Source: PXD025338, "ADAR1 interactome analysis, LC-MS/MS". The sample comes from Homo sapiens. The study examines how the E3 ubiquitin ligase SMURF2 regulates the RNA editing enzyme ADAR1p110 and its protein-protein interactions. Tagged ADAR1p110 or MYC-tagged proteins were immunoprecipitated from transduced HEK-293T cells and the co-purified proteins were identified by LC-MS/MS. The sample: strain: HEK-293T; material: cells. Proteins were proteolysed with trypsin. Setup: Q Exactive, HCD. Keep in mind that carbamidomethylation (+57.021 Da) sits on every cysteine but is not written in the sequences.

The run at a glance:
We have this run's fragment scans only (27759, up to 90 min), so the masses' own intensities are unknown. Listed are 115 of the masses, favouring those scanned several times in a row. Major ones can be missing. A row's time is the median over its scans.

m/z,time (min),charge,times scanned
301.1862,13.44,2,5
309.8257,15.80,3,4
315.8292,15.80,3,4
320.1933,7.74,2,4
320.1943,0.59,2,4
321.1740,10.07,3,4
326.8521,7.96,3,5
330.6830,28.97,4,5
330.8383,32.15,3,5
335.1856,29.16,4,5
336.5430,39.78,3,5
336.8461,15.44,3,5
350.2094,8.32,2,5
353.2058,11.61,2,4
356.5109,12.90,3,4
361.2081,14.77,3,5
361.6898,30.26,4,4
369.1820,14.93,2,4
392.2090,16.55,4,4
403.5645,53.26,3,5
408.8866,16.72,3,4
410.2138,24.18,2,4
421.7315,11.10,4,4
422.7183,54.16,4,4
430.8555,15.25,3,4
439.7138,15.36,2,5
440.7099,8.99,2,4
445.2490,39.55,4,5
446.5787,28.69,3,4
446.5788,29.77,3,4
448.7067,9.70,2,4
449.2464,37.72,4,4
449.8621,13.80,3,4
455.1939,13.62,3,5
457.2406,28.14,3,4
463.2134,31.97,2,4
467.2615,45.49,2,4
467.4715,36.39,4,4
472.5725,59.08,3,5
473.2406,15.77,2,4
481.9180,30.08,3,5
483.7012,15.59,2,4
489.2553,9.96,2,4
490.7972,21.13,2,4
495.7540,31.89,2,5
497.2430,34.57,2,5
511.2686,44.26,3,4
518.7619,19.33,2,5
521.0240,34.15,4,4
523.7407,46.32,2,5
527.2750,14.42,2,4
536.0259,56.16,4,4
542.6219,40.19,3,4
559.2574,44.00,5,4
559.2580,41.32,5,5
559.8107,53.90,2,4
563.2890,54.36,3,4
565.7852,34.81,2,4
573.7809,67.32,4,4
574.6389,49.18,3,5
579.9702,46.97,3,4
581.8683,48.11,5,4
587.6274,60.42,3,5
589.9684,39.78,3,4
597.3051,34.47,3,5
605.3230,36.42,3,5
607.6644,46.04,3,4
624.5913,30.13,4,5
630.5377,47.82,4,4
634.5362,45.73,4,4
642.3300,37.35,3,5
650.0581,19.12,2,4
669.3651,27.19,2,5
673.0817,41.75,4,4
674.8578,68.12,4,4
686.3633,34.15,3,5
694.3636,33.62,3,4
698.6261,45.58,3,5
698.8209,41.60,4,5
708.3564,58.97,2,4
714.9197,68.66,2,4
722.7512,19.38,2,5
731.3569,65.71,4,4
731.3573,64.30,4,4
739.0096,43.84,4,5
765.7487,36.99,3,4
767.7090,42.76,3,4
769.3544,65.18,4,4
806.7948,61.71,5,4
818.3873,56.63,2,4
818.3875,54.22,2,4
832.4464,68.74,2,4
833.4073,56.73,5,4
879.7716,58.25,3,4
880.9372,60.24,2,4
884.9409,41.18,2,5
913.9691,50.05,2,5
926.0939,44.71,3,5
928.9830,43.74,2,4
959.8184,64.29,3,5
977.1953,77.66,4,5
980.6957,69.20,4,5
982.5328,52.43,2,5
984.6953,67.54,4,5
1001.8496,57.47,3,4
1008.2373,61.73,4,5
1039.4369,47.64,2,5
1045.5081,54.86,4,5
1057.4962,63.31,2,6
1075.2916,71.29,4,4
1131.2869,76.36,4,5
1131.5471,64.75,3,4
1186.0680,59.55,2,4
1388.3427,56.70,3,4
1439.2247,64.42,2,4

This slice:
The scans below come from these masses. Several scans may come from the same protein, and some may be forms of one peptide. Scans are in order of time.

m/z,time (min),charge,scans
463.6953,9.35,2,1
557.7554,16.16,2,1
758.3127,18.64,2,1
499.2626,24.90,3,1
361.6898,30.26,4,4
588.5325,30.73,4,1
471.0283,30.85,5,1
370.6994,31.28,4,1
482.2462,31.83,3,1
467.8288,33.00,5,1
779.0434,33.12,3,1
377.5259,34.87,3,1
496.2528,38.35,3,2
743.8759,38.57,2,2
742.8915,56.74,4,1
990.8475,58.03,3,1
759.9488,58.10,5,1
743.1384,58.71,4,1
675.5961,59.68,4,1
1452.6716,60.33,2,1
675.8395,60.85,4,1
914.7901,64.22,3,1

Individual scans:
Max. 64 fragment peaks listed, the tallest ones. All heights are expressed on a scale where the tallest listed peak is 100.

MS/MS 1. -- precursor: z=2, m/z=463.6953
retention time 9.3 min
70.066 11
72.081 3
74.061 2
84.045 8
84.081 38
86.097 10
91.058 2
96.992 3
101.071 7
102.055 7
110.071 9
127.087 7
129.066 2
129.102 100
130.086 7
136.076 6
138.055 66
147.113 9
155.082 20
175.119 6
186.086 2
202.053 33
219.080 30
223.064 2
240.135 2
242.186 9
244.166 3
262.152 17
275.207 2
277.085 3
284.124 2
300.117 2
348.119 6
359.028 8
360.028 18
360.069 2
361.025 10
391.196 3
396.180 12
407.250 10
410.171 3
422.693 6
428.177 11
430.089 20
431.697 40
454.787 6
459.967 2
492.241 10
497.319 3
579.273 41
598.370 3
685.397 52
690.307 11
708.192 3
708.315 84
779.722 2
Proposed peptide: AM(ox)ESTESR (prob. 0.90)
Identified fragments: 175.119 -> y1, 262.152 -> y2, 391.196 -> y3, 492.241 -> y4, 579.273 -> y5, 708.315 -> y6, 428.177 -> y7++, 219.080 -> b2, 348.119 -> b3, 690.307 -> y6-H2O, 396.180 -> y7-CH4SO++, 155.082 -> b2-CH4SO, 284.124 -> b3-CH4SO, 431.697 -> prec-CH4SO++, 74.061 -> Imm-T, 84.045 -> Imm-E-H2O, 102.055 -> Imm-E

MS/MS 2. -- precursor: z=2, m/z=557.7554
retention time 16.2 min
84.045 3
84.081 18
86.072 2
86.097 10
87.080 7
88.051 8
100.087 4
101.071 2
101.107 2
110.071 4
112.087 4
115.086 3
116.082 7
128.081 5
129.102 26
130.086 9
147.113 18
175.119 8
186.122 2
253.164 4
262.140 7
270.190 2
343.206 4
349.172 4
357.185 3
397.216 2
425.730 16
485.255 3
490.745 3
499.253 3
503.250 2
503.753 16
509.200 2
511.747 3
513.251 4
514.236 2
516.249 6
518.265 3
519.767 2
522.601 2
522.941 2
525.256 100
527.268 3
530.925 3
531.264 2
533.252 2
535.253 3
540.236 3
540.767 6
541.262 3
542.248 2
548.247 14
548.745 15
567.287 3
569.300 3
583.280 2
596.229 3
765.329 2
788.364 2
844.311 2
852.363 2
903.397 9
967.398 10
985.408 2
Proposed peptide: LRTM(ox)SCSDK as its M+1 isotope (prob. 0.99)
Identified fragments: 147.113 -> y1, 262.140 -> y2, 349.172 -> y3, 509.200 -> y4, 596.229 -> y5, 844.311 -> y7, 270.190 -> b2, 518.265 -> b4, 765.329 -> b6, 852.363 -> b7, 967.398 -> b8, 129.102 -> y1-H2O, 130.086 -> y1-NH3, 253.164 -> b2-NH3, 788.364 -> b7-CH4SO, 903.397 -> b8-CH4SO, 525.256 -> prec-CH4SO++, 548.247 -> prec-H2O++, 548.745 -> prec-NH3++, 84.081 -> Imm-K-NH3, 86.097 -> Imm-L/I, 101.107 -> Imm-K, 112.087 -> Imm-R-NH3

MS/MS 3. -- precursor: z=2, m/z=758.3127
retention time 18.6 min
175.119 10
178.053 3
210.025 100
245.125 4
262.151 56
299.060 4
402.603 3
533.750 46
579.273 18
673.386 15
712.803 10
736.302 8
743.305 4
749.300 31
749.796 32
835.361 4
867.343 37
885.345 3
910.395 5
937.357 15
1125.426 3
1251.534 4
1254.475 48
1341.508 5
Against scan 1, the neutral mass is about 589.23 Da heavier. Recurring here: scan 1's y1, y2 and y5. Shifted by that mass: that scan's b3 to 937.357 (b8 here).
Proposed peptide: SCSDRAMESTESR (prob. 0.99)
Identified fragments: 175.119 -> y1, 262.151 -> y2, 579.273 -> y5, 910.395 -> y8, 533.750 -> y9++, 937.357 -> b8, 1125.426 -> b10, 1254.475 -> b11, 1341.508 -> b12, 245.125 -> y2-NH3, 1251.534 -> y11-NH3, 749.300 -> prec-H2O++, 749.796 -> prec-NH3++

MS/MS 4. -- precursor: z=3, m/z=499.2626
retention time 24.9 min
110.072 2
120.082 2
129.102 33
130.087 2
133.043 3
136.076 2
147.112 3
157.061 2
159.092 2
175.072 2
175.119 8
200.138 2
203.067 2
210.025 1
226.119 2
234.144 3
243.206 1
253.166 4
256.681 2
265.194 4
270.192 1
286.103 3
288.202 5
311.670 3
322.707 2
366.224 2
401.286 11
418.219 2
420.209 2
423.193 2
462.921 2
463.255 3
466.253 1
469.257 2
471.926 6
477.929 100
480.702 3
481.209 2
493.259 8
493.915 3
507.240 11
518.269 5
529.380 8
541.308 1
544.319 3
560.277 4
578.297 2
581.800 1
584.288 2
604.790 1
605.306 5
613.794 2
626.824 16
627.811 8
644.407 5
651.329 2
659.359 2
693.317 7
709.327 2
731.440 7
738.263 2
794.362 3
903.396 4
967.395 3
Proposed peptide: LRTM(ox)SCSDKILR (prob. 0.99)
Identified fragments: 175.119 -> y1, 288.202 -> y2, 401.286 -> y3, 529.380 -> y4, 265.194 -> y4++, 644.407 -> y5, 322.707 -> y5++, 731.440 -> y6, 366.224 -> y6++, 613.794 -> y10++, 270.192 -> b2, 518.269 -> b4, 605.306 -> b5, 967.395 -> b8, 604.790 -> b10++, 256.681 -> y4-NH3++, 581.800 -> y10-CH4SO++, 253.166 -> b2-NH3, 541.308 -> b5-CH4SO, 903.396 -> b8-CH4SO, 477.929 -> prec-CH4SO+++, 493.259 -> prec-H2O+++, 133.043 -> Imm-C(cam)

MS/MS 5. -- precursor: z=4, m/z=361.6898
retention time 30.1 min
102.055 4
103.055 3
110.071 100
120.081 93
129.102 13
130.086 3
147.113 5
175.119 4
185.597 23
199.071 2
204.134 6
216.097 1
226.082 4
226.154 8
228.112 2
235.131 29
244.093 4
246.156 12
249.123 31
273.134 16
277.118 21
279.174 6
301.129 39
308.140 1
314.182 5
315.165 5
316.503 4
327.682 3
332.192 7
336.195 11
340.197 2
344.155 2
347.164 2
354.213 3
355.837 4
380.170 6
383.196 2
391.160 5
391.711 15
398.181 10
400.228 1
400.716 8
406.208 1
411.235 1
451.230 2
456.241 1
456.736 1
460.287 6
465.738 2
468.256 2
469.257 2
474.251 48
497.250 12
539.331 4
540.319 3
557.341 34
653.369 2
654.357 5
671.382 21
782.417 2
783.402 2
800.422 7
Proposed peptide: HYPVFENPKQGK (prob. 0.99)
Identified fragments: 147.113 -> y1, 204.134 -> y2, 332.192 -> y3, 460.287 -> y4, 557.341 -> y5, 279.174 -> y5++, 671.382 -> y6, 336.195 -> y6++, 800.422 -> y7, 400.716 -> y7++, 474.251 -> y8++, 316.503 -> y8+++, 301.129 -> b2, 398.181 -> b3, 497.250 -> b4, 129.102 -> y1-H2O, 130.086 -> y1-NH3, 314.182 -> y3-H2O, 315.165 -> y3-NH3, 654.357 -> y6-NH3, 327.682 -> y6-NH3++, 782.417 -> y7-H2O, 783.402 -> y7-NH3, 391.711 -> y7-H2O++, 465.738 -> y8-NH3++, 380.170 -> b3-H2O, 273.134 -> a2, 469.257 -> a4, 216.097 -> internal EN-CO, 226.082 -> internal EN-H2O, 226.154 -> internal PK, 244.093 -> internal EN, 249.123 -> internal FE-CO, 277.118 -> internal FE, 340.197 -> internal NPK, 354.213 -> internal PKQ, 391.160 -> internal FEN, 411.235 -> internal PKQG, 468.256 -> internal NPKQ, 102.055 -> Imm-E, 110.071 -> Imm-H, 120.081 -> Imm-F

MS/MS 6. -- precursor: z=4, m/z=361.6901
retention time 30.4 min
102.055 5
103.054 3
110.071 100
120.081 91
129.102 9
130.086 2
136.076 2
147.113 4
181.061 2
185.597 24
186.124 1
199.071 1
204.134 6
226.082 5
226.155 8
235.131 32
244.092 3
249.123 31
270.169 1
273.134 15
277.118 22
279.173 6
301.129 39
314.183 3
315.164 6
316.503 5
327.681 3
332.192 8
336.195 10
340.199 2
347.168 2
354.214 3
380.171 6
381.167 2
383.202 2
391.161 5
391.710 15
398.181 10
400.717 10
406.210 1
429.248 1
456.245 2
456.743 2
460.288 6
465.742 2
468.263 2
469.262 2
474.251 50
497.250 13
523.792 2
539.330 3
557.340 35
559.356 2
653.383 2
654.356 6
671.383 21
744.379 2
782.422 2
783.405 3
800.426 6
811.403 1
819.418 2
Same precursor as scan 5 and at about the same time. The peaks in common include that scan's y5, y5++, y6, y6++, y7, y7++, y8++ and y8+++.
Proposed peptide: HYPVFENPKQGK (prob. 0.99)
Identified fragments: 147.113 -> y1, 204.134 -> y2, 332.192 -> y3, 460.288 -> y4, 557.340 -> y5, 279.173 -> y5++, 671.383 -> y6, 336.195 -> y6++, 800.426 -> y7, 400.717 -> y7++, 474.251 -> y8++, 316.503 -> y8+++, 301.129 -> b2, 398.181 -> b3, 497.250 -> b4, 129.102 -> y1-H2O, 130.086 -> y1-NH3, 186.124 -> y2-H2O, 314.183 -> y3-H2O, 315.164 -> y3-NH3, 654.356 -> y6-NH3, 327.681 -> y6-NH3++, 783.405 -> y7-NH3, 391.710 -> y7-H2O++, 465.742 -> y8-NH3++, 380.171 -> b3-H2O, 273.134 -> a2, 226.082 -> internal EN-H2O, 226.155 -> internal PK, 244.092 -> internal EN, 249.123 -> internal FE-CO, 277.118 -> internal FE, 340.199 -> internal NPK, 354.214 -> internal PKQ, 391.161 -> internal FEN, 102.055 -> Imm-E, 110.071 -> Imm-H, 120.081 -> Imm-F, 136.076 -> Imm-Y

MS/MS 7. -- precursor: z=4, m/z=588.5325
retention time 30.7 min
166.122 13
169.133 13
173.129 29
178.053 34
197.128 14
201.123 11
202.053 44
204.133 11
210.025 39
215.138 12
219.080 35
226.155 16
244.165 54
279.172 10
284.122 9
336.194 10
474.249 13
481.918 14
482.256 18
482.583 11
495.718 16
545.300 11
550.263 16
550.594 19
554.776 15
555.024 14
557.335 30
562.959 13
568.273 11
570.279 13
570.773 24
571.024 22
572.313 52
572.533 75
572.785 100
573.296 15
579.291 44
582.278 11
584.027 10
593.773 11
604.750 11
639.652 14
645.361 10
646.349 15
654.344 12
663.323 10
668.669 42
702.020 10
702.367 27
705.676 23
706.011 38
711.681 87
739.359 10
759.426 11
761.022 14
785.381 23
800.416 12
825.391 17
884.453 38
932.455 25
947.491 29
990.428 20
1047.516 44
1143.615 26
Against scan 6, the neutral mass is about 907.37 Da heavier. Recurring here: that scan's y2, y5, y5++, y6++, y7 and y8++.
Proposed peptide: AM(ox)ESTESRHYPVFENPKQGK (prob. 0.99)
Identified fragments: 204.133 -> y2, 557.335 -> y5, 279.172 -> y5++, 336.194 -> y6++, 800.416 -> y7, 947.491 -> y8, 474.249 -> y8++, 1143.615 -> y10, 572.313 -> y10++, 481.918 -> y12+++, 562.959 -> y14+++, 639.652 -> y16+++, 668.669 -> y17+++, 711.681 -> y18+++, 570.773 -> y19++++, 219.080 -> b2, 604.750 -> b10++, 654.344 -> y6-NH3, 284.122 -> b3-CH4SO, 572.533 -> prec-CH4SO++++, 584.027 -> prec-H2O++++, 482.256 -> y12+++ isotope, 571.024 -> y19++++ isotope, 572.785 -> prec-CH4SO++++ isotope

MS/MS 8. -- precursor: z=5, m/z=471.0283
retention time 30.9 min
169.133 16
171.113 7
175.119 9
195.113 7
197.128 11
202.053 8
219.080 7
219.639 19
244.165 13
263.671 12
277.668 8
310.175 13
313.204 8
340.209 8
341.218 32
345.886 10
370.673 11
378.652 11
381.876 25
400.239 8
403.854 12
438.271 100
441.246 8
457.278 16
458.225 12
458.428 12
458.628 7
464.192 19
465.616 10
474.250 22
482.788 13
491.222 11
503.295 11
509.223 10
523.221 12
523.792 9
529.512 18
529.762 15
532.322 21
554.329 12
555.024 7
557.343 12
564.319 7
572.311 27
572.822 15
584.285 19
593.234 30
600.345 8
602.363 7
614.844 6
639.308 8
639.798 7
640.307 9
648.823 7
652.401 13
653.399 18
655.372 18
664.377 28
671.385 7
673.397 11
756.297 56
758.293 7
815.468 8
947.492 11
The same neutral mass as scan 7, in a different charge state and at about the same time. Shared peaks include scan 7's b2, y5, y8, y8++ and y10++.
Proposed peptide: AM(ox)ESTESRHYPVFENPKQGK (prob. 0.90)
Identified fragments: 557.343 -> y5, 671.385 -> y6, 947.492 -> y8, 474.250 -> y8++, 572.311 -> y10++, 381.876 -> y10+++, 219.080 -> b2, 523.221 -> b9++, 458.225 -> prec-CH4SO^5, 458.428 -> prec-CH4SO^5 isotope, 458.628 -> prec-CH4SO^5 2nd isotope

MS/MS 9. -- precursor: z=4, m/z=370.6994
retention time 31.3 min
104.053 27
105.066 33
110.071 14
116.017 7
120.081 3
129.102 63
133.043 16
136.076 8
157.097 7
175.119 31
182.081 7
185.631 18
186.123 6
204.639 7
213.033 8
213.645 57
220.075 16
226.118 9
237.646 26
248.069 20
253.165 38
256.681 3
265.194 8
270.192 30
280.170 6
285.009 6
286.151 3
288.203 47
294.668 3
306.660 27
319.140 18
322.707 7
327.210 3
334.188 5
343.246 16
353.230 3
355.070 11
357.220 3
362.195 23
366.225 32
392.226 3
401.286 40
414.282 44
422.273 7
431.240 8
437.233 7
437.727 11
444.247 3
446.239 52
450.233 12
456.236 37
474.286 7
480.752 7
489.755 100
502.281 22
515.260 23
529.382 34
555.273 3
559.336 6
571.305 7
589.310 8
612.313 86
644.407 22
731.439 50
Compared with scan 4, this peptide measures about 16.00 Da lighter. Recurring here: scan 4's y2, y3, y4, y4++, y5, y5++, y6 and y6++. Shifted by that mass: scan 4's b4 to 502.281, b5 to 589.310.
Proposed peptide: LRTMSCSDKILR (prob. 0.99)
Identified fragments: 175.119 -> y1, 288.203 -> y2, 401.286 -> y3, 529.382 -> y4, 265.194 -> y4++, 644.407 -> y5, 322.707 -> y5++, 731.439 -> y6, 366.225 -> y6++, 446.239 -> y7++, 489.755 -> y8++, 555.273 -> y9++, 456.236 -> y11+++, 270.192 -> b2, 186.123 -> b3++, 502.281 -> b4, 589.310 -> b5, 256.681 -> y4-NH3++, 357.220 -> y6-H2O++, 437.233 -> y7-H2O++, 437.727 -> y7-NH3++, 480.752 -> y8-H2O++, 253.165 -> b2-NH3, 353.230 -> b3-H2O, 571.305 -> b5-H2O, 286.151 -> b5-H2O++, 343.246 -> a3, 474.286 -> a4, 220.075 -> internal SC-CO, 248.069 -> internal SC, 444.247 -> internal SDKI, 104.053 -> Imm-M, 133.043 -> Imm-C(cam)

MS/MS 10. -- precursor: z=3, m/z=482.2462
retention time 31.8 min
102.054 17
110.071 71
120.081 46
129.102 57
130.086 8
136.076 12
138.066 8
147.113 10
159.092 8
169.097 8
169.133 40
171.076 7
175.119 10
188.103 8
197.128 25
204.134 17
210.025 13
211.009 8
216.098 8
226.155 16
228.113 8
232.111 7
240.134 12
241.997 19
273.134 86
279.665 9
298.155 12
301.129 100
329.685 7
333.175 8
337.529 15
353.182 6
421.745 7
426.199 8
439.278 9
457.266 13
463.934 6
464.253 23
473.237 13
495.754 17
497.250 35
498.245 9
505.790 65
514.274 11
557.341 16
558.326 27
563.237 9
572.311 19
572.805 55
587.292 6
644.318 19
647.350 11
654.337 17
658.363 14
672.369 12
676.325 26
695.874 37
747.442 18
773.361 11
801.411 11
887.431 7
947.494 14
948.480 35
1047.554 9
Against scan 6, this peptide measures about 0.99 Da heavier. Shared peaks include that scan's b2, b4, y1 and y2. Moved by the same mass, divided by the ion's charge: scan 6's y3 to 333.175, y5 to 558.326, y5++ to 279.665, y6 to 672.369, y7 to 801.411.
Proposed peptide: HYPVFENPKQ(deam)GK (prob. 0.98)
Identified fragments: 147.113 -> y1, 204.134 -> y2, 333.175 -> y3, 558.326 -> y5, 279.665 -> y5++, 672.369 -> y6, 801.411 -> y7, 948.480 -> y8, 1047.554 -> y9, 572.805 -> y10++, 654.337 -> y11++, 301.129 -> b2, 497.250 -> b4, 644.318 -> b5, 773.361 -> b6, 129.102 -> y1-H2O, 130.086 -> y1-NH3, 273.134 -> a2, 169.133 -> internal PV-CO, 197.128 -> internal PV, 226.155 -> internal PK, 473.237 -> internal PVFE, 102.054 -> Imm-E, 110.071 -> Imm-H, 120.081 -> Imm-F, 136.076 -> Imm-Y

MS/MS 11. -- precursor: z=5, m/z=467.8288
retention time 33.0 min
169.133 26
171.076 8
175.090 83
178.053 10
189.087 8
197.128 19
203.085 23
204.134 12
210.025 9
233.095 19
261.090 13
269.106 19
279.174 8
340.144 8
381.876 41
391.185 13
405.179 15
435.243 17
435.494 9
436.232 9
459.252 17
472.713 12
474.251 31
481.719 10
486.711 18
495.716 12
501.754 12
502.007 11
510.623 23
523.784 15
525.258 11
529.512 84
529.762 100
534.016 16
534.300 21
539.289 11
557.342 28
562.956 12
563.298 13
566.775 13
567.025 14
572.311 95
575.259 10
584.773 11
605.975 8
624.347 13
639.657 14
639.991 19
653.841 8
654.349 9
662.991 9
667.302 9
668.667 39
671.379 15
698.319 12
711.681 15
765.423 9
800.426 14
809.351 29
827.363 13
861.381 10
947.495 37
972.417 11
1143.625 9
Relative to scan 7, this peptide measures about 15.99 Da lighter. Recurring here: that scan's y8, y8++, y10, y10++, y14+++, y16+++, y17+++ and y18+++. Shifted by that mass: scan 7's b2 to 203.085.
Proposed peptide: AMESTESRHYPVFENPKQGK (prob. 0.99)
Identified fragments: 204.134 -> y2, 557.342 -> y5, 279.174 -> y5++, 671.379 -> y6, 800.426 -> y7, 947.495 -> y8, 474.251 -> y8++, 523.784 -> y9++, 1143.625 -> y10, 572.311 -> y10++, 381.876 -> y10+++, 653.841 -> y11++, 436.232 -> y11+++, 562.956 -> y14+++, 605.975 -> y15+++, 639.657 -> y16+++, 668.667 -> y17+++, 711.681 -> y18+++, 203.085 -> b2, 175.090 -> a2, 169.133 -> internal PV-CO, 171.076 -> internal ST-H2O, 189.087 -> internal ST, 197.128 -> internal PV, 233.095 -> internal ME-CO, 261.090 -> internal ME, 639.991 -> y16+++ isotope, 654.349 -> y11++ isotope

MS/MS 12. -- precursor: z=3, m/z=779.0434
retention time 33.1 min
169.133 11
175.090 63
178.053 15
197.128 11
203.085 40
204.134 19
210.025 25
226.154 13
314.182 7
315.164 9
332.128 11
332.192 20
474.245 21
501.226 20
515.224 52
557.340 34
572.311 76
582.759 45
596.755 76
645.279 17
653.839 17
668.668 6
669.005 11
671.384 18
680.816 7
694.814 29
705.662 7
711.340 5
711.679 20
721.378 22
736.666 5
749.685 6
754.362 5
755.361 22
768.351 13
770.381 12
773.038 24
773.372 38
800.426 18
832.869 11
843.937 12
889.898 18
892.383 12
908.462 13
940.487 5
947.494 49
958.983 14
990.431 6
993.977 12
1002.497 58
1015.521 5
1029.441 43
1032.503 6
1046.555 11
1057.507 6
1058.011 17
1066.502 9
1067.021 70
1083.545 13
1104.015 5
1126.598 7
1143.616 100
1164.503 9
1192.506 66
Same neutral mass as scan 11, in a different charge state and at about the same time. Shared peaks include scan 11's y6, y7, y8, y10, y10++, y11++, y17+++ and y18+++.
Proposed peptide: AMESTESRHYPVFENPKQGK (prob. 0.98)
Identified fragments: 204.134 -> y2, 332.192 -> y3, 557.340 -> y5, 671.384 -> y6, 800.426 -> y7, 947.494 -> y8, 1046.555 -> y9, 1143.616 -> y10, 572.311 -> y10++, 653.839 -> y11++, 843.937 -> y14++, 908.462 -> y15++, 958.983 -> y16++, 1002.497 -> y17++, 668.668 -> y17+++, 1067.021 -> y18++, 711.679 -> y18+++, 755.361 -> y19+++, 203.085 -> b2, 332.128 -> b3, 892.383 -> b8, 1029.441 -> b9, 515.224 -> b9++, 1192.506 -> b10, 596.755 -> b10++, 645.279 -> b11++, 694.814 -> b12++, 768.351 -> b13++, 832.869 -> b14++, 889.898 -> b15++, 1066.502 -> b18++, 314.182 -> y3-H2O, 315.164 -> y3-NH3, 1126.598 -> y10-NH3, 993.977 -> y17-NH3++, 1058.011 -> y18-H2O++, 175.090 -> a2, 1164.503 -> a10, 773.038 -> prec-H2O+++, 773.372 -> prec-NH3+++, 169.133 -> internal PV-CO, 197.128 -> internal PV, 226.154 -> internal PK, 669.005 -> y17+++ isotope

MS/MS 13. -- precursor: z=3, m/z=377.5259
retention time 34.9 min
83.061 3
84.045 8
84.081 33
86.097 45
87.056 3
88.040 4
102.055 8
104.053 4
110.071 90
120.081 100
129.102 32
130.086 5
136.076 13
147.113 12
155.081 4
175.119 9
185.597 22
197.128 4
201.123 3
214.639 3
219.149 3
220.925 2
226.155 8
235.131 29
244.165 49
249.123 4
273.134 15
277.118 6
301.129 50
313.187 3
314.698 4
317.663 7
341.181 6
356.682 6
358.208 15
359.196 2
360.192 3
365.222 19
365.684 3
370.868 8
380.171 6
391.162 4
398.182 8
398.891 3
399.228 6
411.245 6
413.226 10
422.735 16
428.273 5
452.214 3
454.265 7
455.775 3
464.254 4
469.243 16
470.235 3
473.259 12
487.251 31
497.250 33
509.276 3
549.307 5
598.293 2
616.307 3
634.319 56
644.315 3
Against scan 5, the neutral mass is about 313.17 Da lighter. The peaks in common include that scan's b2, b3, b4 and y1. Shifted by that mass, divided by the ion's charge: scan 5's y5 to 244.165 (y2 here), y6 to 358.208 (y3 here), y7 to 487.251 (y4 here), y8++ to 317.663 (y5++ here).
Proposed peptide: HYPVFENPK (prob. 0.99)
Identified fragments: 147.113 -> y1, 244.165 -> y2, 358.208 -> y3, 487.251 -> y4, 634.319 -> y5, 317.663 -> y5++, 301.129 -> b2, 398.182 -> b3, 497.250 -> b4, 644.315 -> b5, 129.102 -> y1-H2O, 130.086 -> y1-NH3, 226.155 -> y2-H2O, 341.181 -> y3-NH3, 469.243 -> y4-H2O, 616.307 -> y5-H2O, 380.171 -> b3-H2O, 273.134 -> a2, 197.128 -> internal PV, 249.123 -> internal FE-CO, 277.118 -> internal FE, 360.192 -> internal YPV, 391.162 -> internal FEN, 84.045 -> Imm-E-H2O, 84.081 -> Imm-K-NH3, 87.056 -> Imm-N, 102.055 -> Imm-E, 110.071 -> Imm-H, 120.081 -> Imm-F, 136.076 -> Imm-Y

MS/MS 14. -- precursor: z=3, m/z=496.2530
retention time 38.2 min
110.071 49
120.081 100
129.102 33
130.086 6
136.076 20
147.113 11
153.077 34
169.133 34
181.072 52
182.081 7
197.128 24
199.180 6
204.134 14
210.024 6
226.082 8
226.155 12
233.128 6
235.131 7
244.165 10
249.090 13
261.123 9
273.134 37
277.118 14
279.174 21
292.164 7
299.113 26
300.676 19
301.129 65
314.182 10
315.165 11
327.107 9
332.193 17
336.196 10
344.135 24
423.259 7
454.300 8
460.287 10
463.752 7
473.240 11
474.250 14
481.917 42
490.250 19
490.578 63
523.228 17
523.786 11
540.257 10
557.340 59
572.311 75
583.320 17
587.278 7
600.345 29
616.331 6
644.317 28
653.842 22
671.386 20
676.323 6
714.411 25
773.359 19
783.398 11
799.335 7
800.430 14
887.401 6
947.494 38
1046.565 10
Against scan 6, this peptide measures about 43.01 Da heavier. The peaks in common include that scan's y3, y4, y5, y5++, y6, y6++, y7 and y8++. Shifted by that mass: that scan's b2 to 344.135, b4 to 540.257.
Proposed peptide: (carb)-HYPVFENPKQGK (prob. 0.90)
Identified fragments: 147.113 -> y1, 204.134 -> y2, 332.193 -> y3, 460.287 -> y4, 557.340 -> y5, 279.174 -> y5++, 671.386 -> y6, 336.196 -> y6++, 800.430 -> y7, 947.494 -> y8, 474.250 -> y8++, 1046.565 -> y9, 523.786 -> y9++, 572.311 -> y10++, 653.842 -> y11++, 181.072 -> b1, 344.135 -> b2, 540.257 -> b4, 129.102 -> y1-H2O, 130.086 -> y1-NH3, 314.182 -> y3-H2O, 315.165 -> y3-NH3, 783.398 -> y7-NH3, 153.077 -> a1, 490.250 -> prec-H2O+++, 490.578 -> prec-NH3+++, 169.133 -> internal PV-CO, 197.128 -> internal PV, 226.155 -> internal PK, 233.128 -> internal YP-CO, 261.123 -> internal YP, 277.118 -> internal FE, 473.240 -> internal PVFE, 587.278 -> internal PVFEN, 110.071 -> Imm-H, 120.081 -> Imm-F, 136.076 -> Imm-Y

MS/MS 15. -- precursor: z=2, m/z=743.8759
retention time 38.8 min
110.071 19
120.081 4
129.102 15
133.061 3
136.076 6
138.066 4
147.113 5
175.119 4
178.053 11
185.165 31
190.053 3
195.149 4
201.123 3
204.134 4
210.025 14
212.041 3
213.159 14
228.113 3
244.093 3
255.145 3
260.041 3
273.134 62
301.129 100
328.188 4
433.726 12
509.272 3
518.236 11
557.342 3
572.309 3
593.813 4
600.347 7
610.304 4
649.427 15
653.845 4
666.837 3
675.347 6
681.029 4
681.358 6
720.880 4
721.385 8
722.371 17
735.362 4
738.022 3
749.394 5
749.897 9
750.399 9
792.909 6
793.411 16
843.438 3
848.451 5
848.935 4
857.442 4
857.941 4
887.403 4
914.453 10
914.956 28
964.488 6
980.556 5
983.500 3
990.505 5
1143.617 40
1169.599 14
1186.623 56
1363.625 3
Against scan 6, the neutral mass is about 43.01 Da heavier. Shared peaks include that scan's b2, y1 and y2. Shifted by that mass: that scan's y5 to 600.347, y7 to 843.438.
Proposed peptide: HYPVFENPK(carb)QGK (prob. 0.80)
Identified fragments: 147.113 -> y1, 204.134 -> y2, 600.347 -> y5, 843.438 -> y7, 990.505 -> y8, 1186.623 -> y10, 593.813 -> y10++, 675.347 -> y11++, 301.129 -> b2, 887.403 -> b7, 129.102 -> y1-H2O, 1169.599 -> y10-NH3, 666.837 -> y11-NH3++, 273.134 -> a2, 735.362 -> prec-NH3++, 244.093 -> internal EN, 110.071 -> Imm-H, 120.081 -> Imm-F, 136.076 -> Imm-Y

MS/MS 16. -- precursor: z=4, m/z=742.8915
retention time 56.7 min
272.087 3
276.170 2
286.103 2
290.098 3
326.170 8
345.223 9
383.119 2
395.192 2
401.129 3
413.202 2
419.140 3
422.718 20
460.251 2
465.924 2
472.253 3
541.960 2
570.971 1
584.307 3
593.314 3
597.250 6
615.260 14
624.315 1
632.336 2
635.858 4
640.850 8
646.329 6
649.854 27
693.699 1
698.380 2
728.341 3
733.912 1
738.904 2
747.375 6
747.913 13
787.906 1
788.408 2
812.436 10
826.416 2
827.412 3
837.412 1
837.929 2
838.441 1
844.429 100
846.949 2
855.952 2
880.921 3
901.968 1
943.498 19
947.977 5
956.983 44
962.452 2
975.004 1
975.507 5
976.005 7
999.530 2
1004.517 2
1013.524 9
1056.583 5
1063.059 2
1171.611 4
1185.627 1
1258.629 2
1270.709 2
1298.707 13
Proposed peptide: LRTKVENGEGTIPVESSDIVPTWDGIR (prob. 0.99)
Identified fragments: 345.223 -> y3, 460.251 -> y4, 646.329 -> y5, 747.375 -> y6, 844.429 -> y7, 422.718 -> y7++, 943.498 -> y8, 472.253 -> y8++, 1056.583 -> y9, 1171.611 -> y10, 1258.629 -> y11, 1185.627 -> b11, 593.314 -> b11++, 1298.707 -> b12, 649.854 -> b12++, 698.380 -> b13++, 465.924 -> b13+++, 747.913 -> b14++, 812.436 -> b15++, 541.960 -> b15+++, 855.952 -> b16++, 570.971 -> b16+++, 956.983 -> b18++, 1013.524 -> b19++, 1063.059 -> b20++, 826.416 -> y7-H2O, 584.307 -> b11-H2O++, 640.850 -> b12-H2O++, 738.904 -> b14-H2O++, 846.949 -> b16-H2O++, 947.977 -> b18-H2O++, 1004.517 -> b19-H2O++, 1270.709 -> a12, 272.087 -> internal SSD-H2O, 290.098 -> internal SSD, 326.170 -> internal PVE, 413.202 -> internal PVES, 419.140 -> internal ESSD, 615.260 -> internal PVESSD

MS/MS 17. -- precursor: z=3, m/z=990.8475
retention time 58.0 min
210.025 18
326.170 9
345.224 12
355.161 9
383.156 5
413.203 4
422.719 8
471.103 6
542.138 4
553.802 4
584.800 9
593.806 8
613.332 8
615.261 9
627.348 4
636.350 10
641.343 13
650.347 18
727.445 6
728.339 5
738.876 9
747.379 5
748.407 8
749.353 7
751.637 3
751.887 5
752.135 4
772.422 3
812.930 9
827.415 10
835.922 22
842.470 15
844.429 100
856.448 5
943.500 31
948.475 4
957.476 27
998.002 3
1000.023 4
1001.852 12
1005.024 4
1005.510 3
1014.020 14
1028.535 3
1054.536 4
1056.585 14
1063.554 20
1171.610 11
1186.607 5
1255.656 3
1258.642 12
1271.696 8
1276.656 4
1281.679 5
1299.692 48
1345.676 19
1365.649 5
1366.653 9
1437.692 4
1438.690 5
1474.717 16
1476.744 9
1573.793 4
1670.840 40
Proposed peptide: LRTKVEN(deam)GEGTIPVESSDIVPTWDGIR as its M+1 isotope (prob. 0.90)
Identified fragments: 345.224 -> y3, 747.379 -> y6, 844.429 -> y7, 422.719 -> y7++, 943.500 -> y8, 1056.585 -> y9, 1171.610 -> y10, 1258.642 -> y11, 1345.676 -> y12, 1474.717 -> y13, 1573.793 -> y14, 1670.840 -> y15, 835.922 -> y15++, 727.445 -> b6, 842.470 -> b7, 1028.535 -> b9, 1186.607 -> b11, 593.806 -> b11++, 1299.692 -> b12, 650.347 -> b12++, 748.407 -> b14++, 812.930 -> b15++, 856.448 -> b16++, 957.476 -> b18++, 1014.020 -> b19++, 1063.554 -> b20++, 584.800 -> b11-H2O++, 1281.679 -> b12-H2O, 641.343 -> b12-H2O++, 948.475 -> b18-H2O++, 1005.510 -> b19-NH3++, 1271.696 -> a12, 326.170 -> internal PVE, 413.203 -> internal PVES, 615.261 -> internal PVESSD

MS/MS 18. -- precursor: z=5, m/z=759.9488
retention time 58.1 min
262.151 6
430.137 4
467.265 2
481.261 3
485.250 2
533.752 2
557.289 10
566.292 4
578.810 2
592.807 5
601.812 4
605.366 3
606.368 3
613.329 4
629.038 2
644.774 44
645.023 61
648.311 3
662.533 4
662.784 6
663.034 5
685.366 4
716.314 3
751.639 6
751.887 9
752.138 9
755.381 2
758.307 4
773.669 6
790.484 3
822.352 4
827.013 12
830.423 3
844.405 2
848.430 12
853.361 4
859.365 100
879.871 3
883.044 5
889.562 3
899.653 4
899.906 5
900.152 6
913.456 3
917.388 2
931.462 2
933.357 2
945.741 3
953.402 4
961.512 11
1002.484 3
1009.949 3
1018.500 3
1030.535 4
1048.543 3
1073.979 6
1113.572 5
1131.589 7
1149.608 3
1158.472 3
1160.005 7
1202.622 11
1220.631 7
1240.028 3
Proposed peptide: TVSFHLYISTAPCGDGALFDKSCSDRAMESTESR (prob. 0.90)
Identified fragments: 262.151 -> y2, 533.752 -> y9++, 758.307 -> y13++, 822.352 -> y14++, 879.871 -> y15++, 953.402 -> y16++, 1009.949 -> y17++, 1073.979 -> y19++, 716.314 -> y19+++, 1160.005 -> y21++, 773.669 -> y21+++, 1240.028 -> y22++, 827.013 -> y22+++, 859.365 -> y23+++, 883.044 -> y24+++, 945.741 -> y26+++, 685.366 -> b6, 848.430 -> b7, 961.512 -> b8, 481.261 -> b8++, 1048.543 -> b9, 1220.631 -> b11, 830.423 -> b7-H2O, 1030.535 -> b9-H2O, 1131.589 -> b10-H2O, 566.292 -> b10-H2O++, 1202.622 -> b11-H2O, 601.812 -> b11-H2O++, 430.137 -> internal PCGD, 485.250 -> internal SFHL

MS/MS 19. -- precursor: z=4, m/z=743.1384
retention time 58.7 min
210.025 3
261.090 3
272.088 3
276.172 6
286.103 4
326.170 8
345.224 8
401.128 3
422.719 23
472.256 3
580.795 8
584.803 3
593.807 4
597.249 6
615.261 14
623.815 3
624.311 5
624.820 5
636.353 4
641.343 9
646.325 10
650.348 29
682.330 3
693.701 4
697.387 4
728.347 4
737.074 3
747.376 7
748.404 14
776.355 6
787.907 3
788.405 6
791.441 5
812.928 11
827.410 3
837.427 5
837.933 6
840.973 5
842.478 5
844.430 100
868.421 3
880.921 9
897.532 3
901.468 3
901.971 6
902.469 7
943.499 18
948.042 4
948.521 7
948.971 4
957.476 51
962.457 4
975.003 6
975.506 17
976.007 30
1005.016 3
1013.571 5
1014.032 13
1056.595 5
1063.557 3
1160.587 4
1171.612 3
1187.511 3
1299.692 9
Against scan 16, this peptide measures about 0.99 Da heavier. Recurring here: that scan's y5, y6, y7, y7++, y8, y8++, y9 and y10. Moved by the same mass, divided by the ion's charge: scan 16's b11++ to 593.807, b12 to 1299.692, b12++ to 650.348, b14++ to 748.404, b15++ to 812.928.
Proposed peptide: LRTKVEN(deam)GEGTIPVESSDIVPTWDGIR (prob. 0.90)
Identified fragments: 345.224 -> y3, 646.325 -> y5, 747.376 -> y6, 844.430 -> y7, 422.719 -> y7++, 943.499 -> y8, 472.256 -> y8++, 1056.595 -> y9, 1171.612 -> y10, 842.478 -> b7, 593.807 -> b11++, 1299.692 -> b12, 650.348 -> b12++, 748.404 -> b14++, 812.928 -> b15++, 957.476 -> b18++, 1014.032 -> b19++, 1063.557 -> b20++, 837.427 -> b23+++, 827.410 -> y7-NH3, 584.803 -> b11-H2O++, 641.343 -> b12-H2O++, 948.971 -> b18-NH3++, 1005.016 -> b19-H2O++, 326.170 -> internal PVE, 615.261 -> internal PVESSD

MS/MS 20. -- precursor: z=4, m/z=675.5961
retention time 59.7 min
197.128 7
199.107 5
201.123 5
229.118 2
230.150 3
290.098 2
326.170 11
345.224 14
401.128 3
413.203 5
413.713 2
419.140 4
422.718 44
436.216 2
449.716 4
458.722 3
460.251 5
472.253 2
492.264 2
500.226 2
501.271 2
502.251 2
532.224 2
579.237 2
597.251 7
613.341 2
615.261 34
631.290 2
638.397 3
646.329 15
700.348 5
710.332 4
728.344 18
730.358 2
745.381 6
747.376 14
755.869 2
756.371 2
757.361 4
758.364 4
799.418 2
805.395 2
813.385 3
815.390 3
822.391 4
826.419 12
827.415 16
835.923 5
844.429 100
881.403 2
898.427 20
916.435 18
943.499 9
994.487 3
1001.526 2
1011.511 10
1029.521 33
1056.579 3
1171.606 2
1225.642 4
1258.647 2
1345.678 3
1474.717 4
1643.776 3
Relative to scan 16, this peptide measures about 269.18 Da lighter. Recurring here: scan 16's y6, y7, y7++, y8, y8++, y9, y10 and y11. Moved by the same mass, divided by the ion's charge: scan 16's b11 to 916.435 (b9 here), b11++ to 458.722 (b9++ here), b12 to 1029.521 (b10 here), b18++ to 822.391 (b16++ here).
Proposed peptide: TKVENGEGTIPVESSDIVPTWDGIR (prob. 0.99)
Identified fragments: 345.224 -> y3, 460.251 -> y4, 646.329 -> y5, 747.376 -> y6, 844.429 -> y7, 422.718 -> y7++, 943.499 -> y8, 472.253 -> y8++, 1056.579 -> y9, 1171.606 -> y10, 1258.647 -> y11, 1345.678 -> y12, 1474.717 -> y13, 835.923 -> y15++, 230.150 -> b2, 758.364 -> b7, 815.390 -> b8, 916.435 -> b9, 458.722 -> b9++, 1029.521 -> b10, 1225.642 -> b12, 1643.776 -> b16, 822.391 -> b16++, 730.358 -> y6-NH3, 826.419 -> y7-H2O, 413.713 -> y7-H2O++, 898.427 -> b9-H2O, 449.716 -> b9-H2O++, 1011.511 -> b10-H2O, 755.869 -> b15-H2O++, 756.371 -> b15-NH3++, 813.385 -> b16-H2O++, 1001.526 -> a10, 197.128 -> internal PV, 199.107 -> internal PT, 201.123 -> internal VE-CO, 229.118 -> internal VE, 290.098 -> internal SSD, 326.170 -> internal PVE, 413.203 -> internal PVES, 419.140 -> internal ESSD, 615.261 -> internal PVESSD

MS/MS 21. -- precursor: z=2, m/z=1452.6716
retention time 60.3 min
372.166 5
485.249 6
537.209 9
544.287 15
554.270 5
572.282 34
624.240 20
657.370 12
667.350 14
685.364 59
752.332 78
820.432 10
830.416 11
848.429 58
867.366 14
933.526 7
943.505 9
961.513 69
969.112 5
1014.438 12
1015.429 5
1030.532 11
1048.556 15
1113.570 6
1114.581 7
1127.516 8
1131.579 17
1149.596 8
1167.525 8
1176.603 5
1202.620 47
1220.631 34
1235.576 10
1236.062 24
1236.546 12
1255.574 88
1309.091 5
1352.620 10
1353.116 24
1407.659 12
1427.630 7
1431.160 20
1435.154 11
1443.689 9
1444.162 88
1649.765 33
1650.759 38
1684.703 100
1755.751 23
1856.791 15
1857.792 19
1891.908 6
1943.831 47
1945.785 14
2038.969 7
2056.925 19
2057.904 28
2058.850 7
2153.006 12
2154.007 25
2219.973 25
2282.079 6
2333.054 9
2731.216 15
Against scan 18, this peptide measures about 891.38 Da lighter. The peaks in common include that scan's b6, b7, b8, b9 and b11.
Proposed peptide: TVSFHLYISTAPCGDGALFDKSCSDR (prob. 0.99)
Identified fragments: 537.209 -> y4, 624.240 -> y5, 752.332 -> y6, 867.366 -> y7, 1014.438 -> y8, 1127.516 -> y9, 1255.574 -> y11, 1427.630 -> y13, 1684.703 -> y15, 1755.751 -> y16, 1856.791 -> y17, 1943.831 -> y18, 2056.925 -> y19, 2219.973 -> y20, 2333.054 -> y21, 1235.576 -> y22++, 1309.091 -> y23++, 1352.620 -> y24++, 572.282 -> b5, 685.364 -> b6, 848.429 -> b7, 961.513 -> b8, 1048.556 -> b9, 1149.596 -> b10, 1220.631 -> b11, 1649.765 -> b15, 2153.006 -> b20, 554.270 -> b5-H2O, 667.350 -> b6-H2O, 830.416 -> b7-H2O, 943.505 -> b8-H2O, 1030.532 -> b9-H2O, 1131.579 -> b10-H2O, 1202.620 -> b11-H2O, 544.287 -> a5, 657.370 -> a6, 820.432 -> a7, 933.526 -> a8, 1444.162 -> prec-NH3++, 372.166 -> internal SFH, 485.249 -> internal SFHL, 1353.116 -> y24++ isotope, 1650.759 -> b15 isotope, 1857.792 -> y17 isotope, 2154.007 -> b20 isotope

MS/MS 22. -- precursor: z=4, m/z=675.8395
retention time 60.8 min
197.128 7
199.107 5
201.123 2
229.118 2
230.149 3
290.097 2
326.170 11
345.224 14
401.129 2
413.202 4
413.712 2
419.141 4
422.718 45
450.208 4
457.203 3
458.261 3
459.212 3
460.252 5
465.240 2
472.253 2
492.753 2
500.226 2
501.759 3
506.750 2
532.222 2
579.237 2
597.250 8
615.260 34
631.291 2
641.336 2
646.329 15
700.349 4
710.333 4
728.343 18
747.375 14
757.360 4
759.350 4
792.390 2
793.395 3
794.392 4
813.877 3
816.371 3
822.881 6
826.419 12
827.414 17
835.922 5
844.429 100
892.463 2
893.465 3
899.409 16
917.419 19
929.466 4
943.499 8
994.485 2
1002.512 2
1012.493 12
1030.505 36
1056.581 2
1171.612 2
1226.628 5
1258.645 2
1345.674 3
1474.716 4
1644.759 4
Compared with scan 20, this peptide measures about 0.97 Da heavier. Shared peaks include scan 20's y8, y8++, y9, y10, y11, y12, y13 and y15++. Shifted by that mass, divided by the ion's charge: scan 20's b7 to 759.350, b8 to 816.371, b9 to 917.419, b9++ to 459.212, b10 to 1030.505.
Proposed peptide: TKVEN(deam)GEGTIPVESSDIVPTWDGIR (prob. 0.95)
Identified fragments: 345.224 -> y3, 460.252 -> y4, 646.329 -> y5, 747.375 -> y6, 844.429 -> y7, 422.718 -> y7++, 943.499 -> y8, 472.253 -> y8++, 1056.581 -> y9, 1171.612 -> y10, 1258.645 -> y11, 1345.674 -> y12, 1474.716 -> y13, 835.922 -> y15++, 892.463 -> y16++, 230.149 -> b2, 458.261 -> b4, 759.350 -> b7, 816.371 -> b8, 917.419 -> b9, 459.212 -> b9++, 1030.505 -> b10, 1226.628 -> b12, 1644.759 -> b16, 822.881 -> b16++, 826.419 -> y7-H2O, 413.712 -> y7-H2O++, 899.409 -> b9-H2O, 450.208 -> b9-H2O++, 1012.493 -> b10-H2O, 506.750 -> b10-H2O++, 813.877 -> b16-H2O++, 1002.512 -> a10, 197.128 -> internal PV, 199.107 -> internal PT, 201.123 -> internal VE-CO, 229.118 -> internal VE, 290.097 -> internal SSD, 326.170 -> internal PVE, 413.202 -> internal PVES, 419.141 -> internal ESSD, 615.260 -> internal PVESSD

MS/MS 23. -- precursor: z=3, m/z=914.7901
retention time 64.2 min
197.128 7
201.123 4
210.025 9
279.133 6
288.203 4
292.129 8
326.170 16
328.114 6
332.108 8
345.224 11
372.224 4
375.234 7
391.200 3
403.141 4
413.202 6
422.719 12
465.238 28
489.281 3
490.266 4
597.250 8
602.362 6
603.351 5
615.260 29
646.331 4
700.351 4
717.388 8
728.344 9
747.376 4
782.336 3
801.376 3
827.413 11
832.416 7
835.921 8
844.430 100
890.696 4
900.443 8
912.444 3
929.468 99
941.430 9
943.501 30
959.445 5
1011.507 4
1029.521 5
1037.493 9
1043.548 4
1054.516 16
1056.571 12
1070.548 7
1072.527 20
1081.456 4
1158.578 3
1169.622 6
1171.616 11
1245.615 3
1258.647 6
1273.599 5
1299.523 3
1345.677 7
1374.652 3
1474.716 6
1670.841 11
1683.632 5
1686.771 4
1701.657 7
Against scan 20, the neutral mass is about 42.99 Da heavier. Shared peaks include scan 20's y7, y7++, y8, y10, y11, y12, y13 and y15++. Moved by the same mass: that scan's b7 to 801.376, b9 to 959.445, b10 to 1072.527, b16 to 1686.771.
Proposed peptide: (carb)-TKVENGEGTIPVESSDIVPTWDGIR (prob. 0.65) or TK(carb)VENGEGTIPVESSDIVPTWDGIR (prob. 0.15)
Too few site-determining ions to place the modification firmly.
Identified fragments (top candidate): 288.203 -> y2, 345.224 -> y3, 646.331 -> y5, 747.376 -> y6, 844.430 -> y7, 422.719 -> y7++, 943.501 -> y8, 1171.616 -> y10, 1258.647 -> y11, 1345.677 -> y12, 1474.716 -> y13, 1670.841 -> y15, 835.921 -> y15++, 372.224 -> b3, 801.376 -> b7, 959.445 -> b9, 1072.527 -> b10, 1686.771 -> b16, 900.443 -> b17++, 827.413 -> y7-NH3, 941.430 -> b9-H2O, 1054.516 -> b10-H2O, 197.128 -> internal PV, 326.170 -> internal PVE, 413.202 -> internal PVES, 615.260 -> internal PVESSD

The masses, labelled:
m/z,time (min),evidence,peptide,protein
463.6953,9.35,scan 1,AM(ox)ESTESR,ADAR
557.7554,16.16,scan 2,LRTM(ox)SCSDK as its M+1 isotope,ADAR
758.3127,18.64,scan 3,SCSDRAMESTESR,ADAR
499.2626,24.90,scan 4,LRTM(ox)SCSDKILR,ADAR
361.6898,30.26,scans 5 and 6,HYPVFENPKQGK,ADAR
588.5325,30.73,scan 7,AM(ox)ESTESRHYPVFENPKQGK,ADAR
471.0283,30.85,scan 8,AM(ox)ESTESRHYPVFENPKQGK,ADAR
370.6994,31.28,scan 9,LRTMSCSDKILR,ADAR
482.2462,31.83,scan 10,HYPVFENPKQ(deam)GK,ADAR
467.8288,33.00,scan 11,AMESTESRHYPVFENPKQGK,ADAR
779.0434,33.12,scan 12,AMESTESRHYPVFENPKQGK,ADAR
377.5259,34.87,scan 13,HYPVFENPK,ADAR
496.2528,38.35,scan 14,(carb)-HYPVFENPKQGK,ADAR
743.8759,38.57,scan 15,HYPVFENPK(carb)QGK (uncertain),"ADAR, if the peptide is right"
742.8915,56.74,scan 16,LRTKVENGEGTIPVESSDIVPTWDGIR,ADAR
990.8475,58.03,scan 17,LRTKVEN(deam)GEGTIPVESSDIVPTWDGIR as its M+1 isotope,ADAR
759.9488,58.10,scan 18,TVSFHLYISTAPCGDGALFDKSCSDRAMESTESR,ADAR
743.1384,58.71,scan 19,LRTKVEN(deam)GEGTIPVESSDIVPTWDGIR,ADAR
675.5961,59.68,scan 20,TKVENGEGTIPVESSDIVPTWDGIR,ADAR
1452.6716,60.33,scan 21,TVSFHLYISTAPCGDGALFDKSCSDR,ADAR
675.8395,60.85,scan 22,TKVEN(deam)GEGTIPVESSDIVPTWDGIR,ADAR
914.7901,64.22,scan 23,(carb)-TKVENGEGTIPVESSDIVPTWDGIR (site uncertain),ADAR

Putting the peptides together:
- Scans 1, 2, 3, 4, 5, 6, 7, 8, 9, 10, 11, 12, 13, 14, 16, 17, 18, 19, 20, 21, 22 and 23: 11 peptides of Double-stranded RNA-specific adenosine deaminase (ADAR, P55265). These scans cover residues 954-1026 and 1031-1042 of its 1226 residues. Scan 15 may belong here too.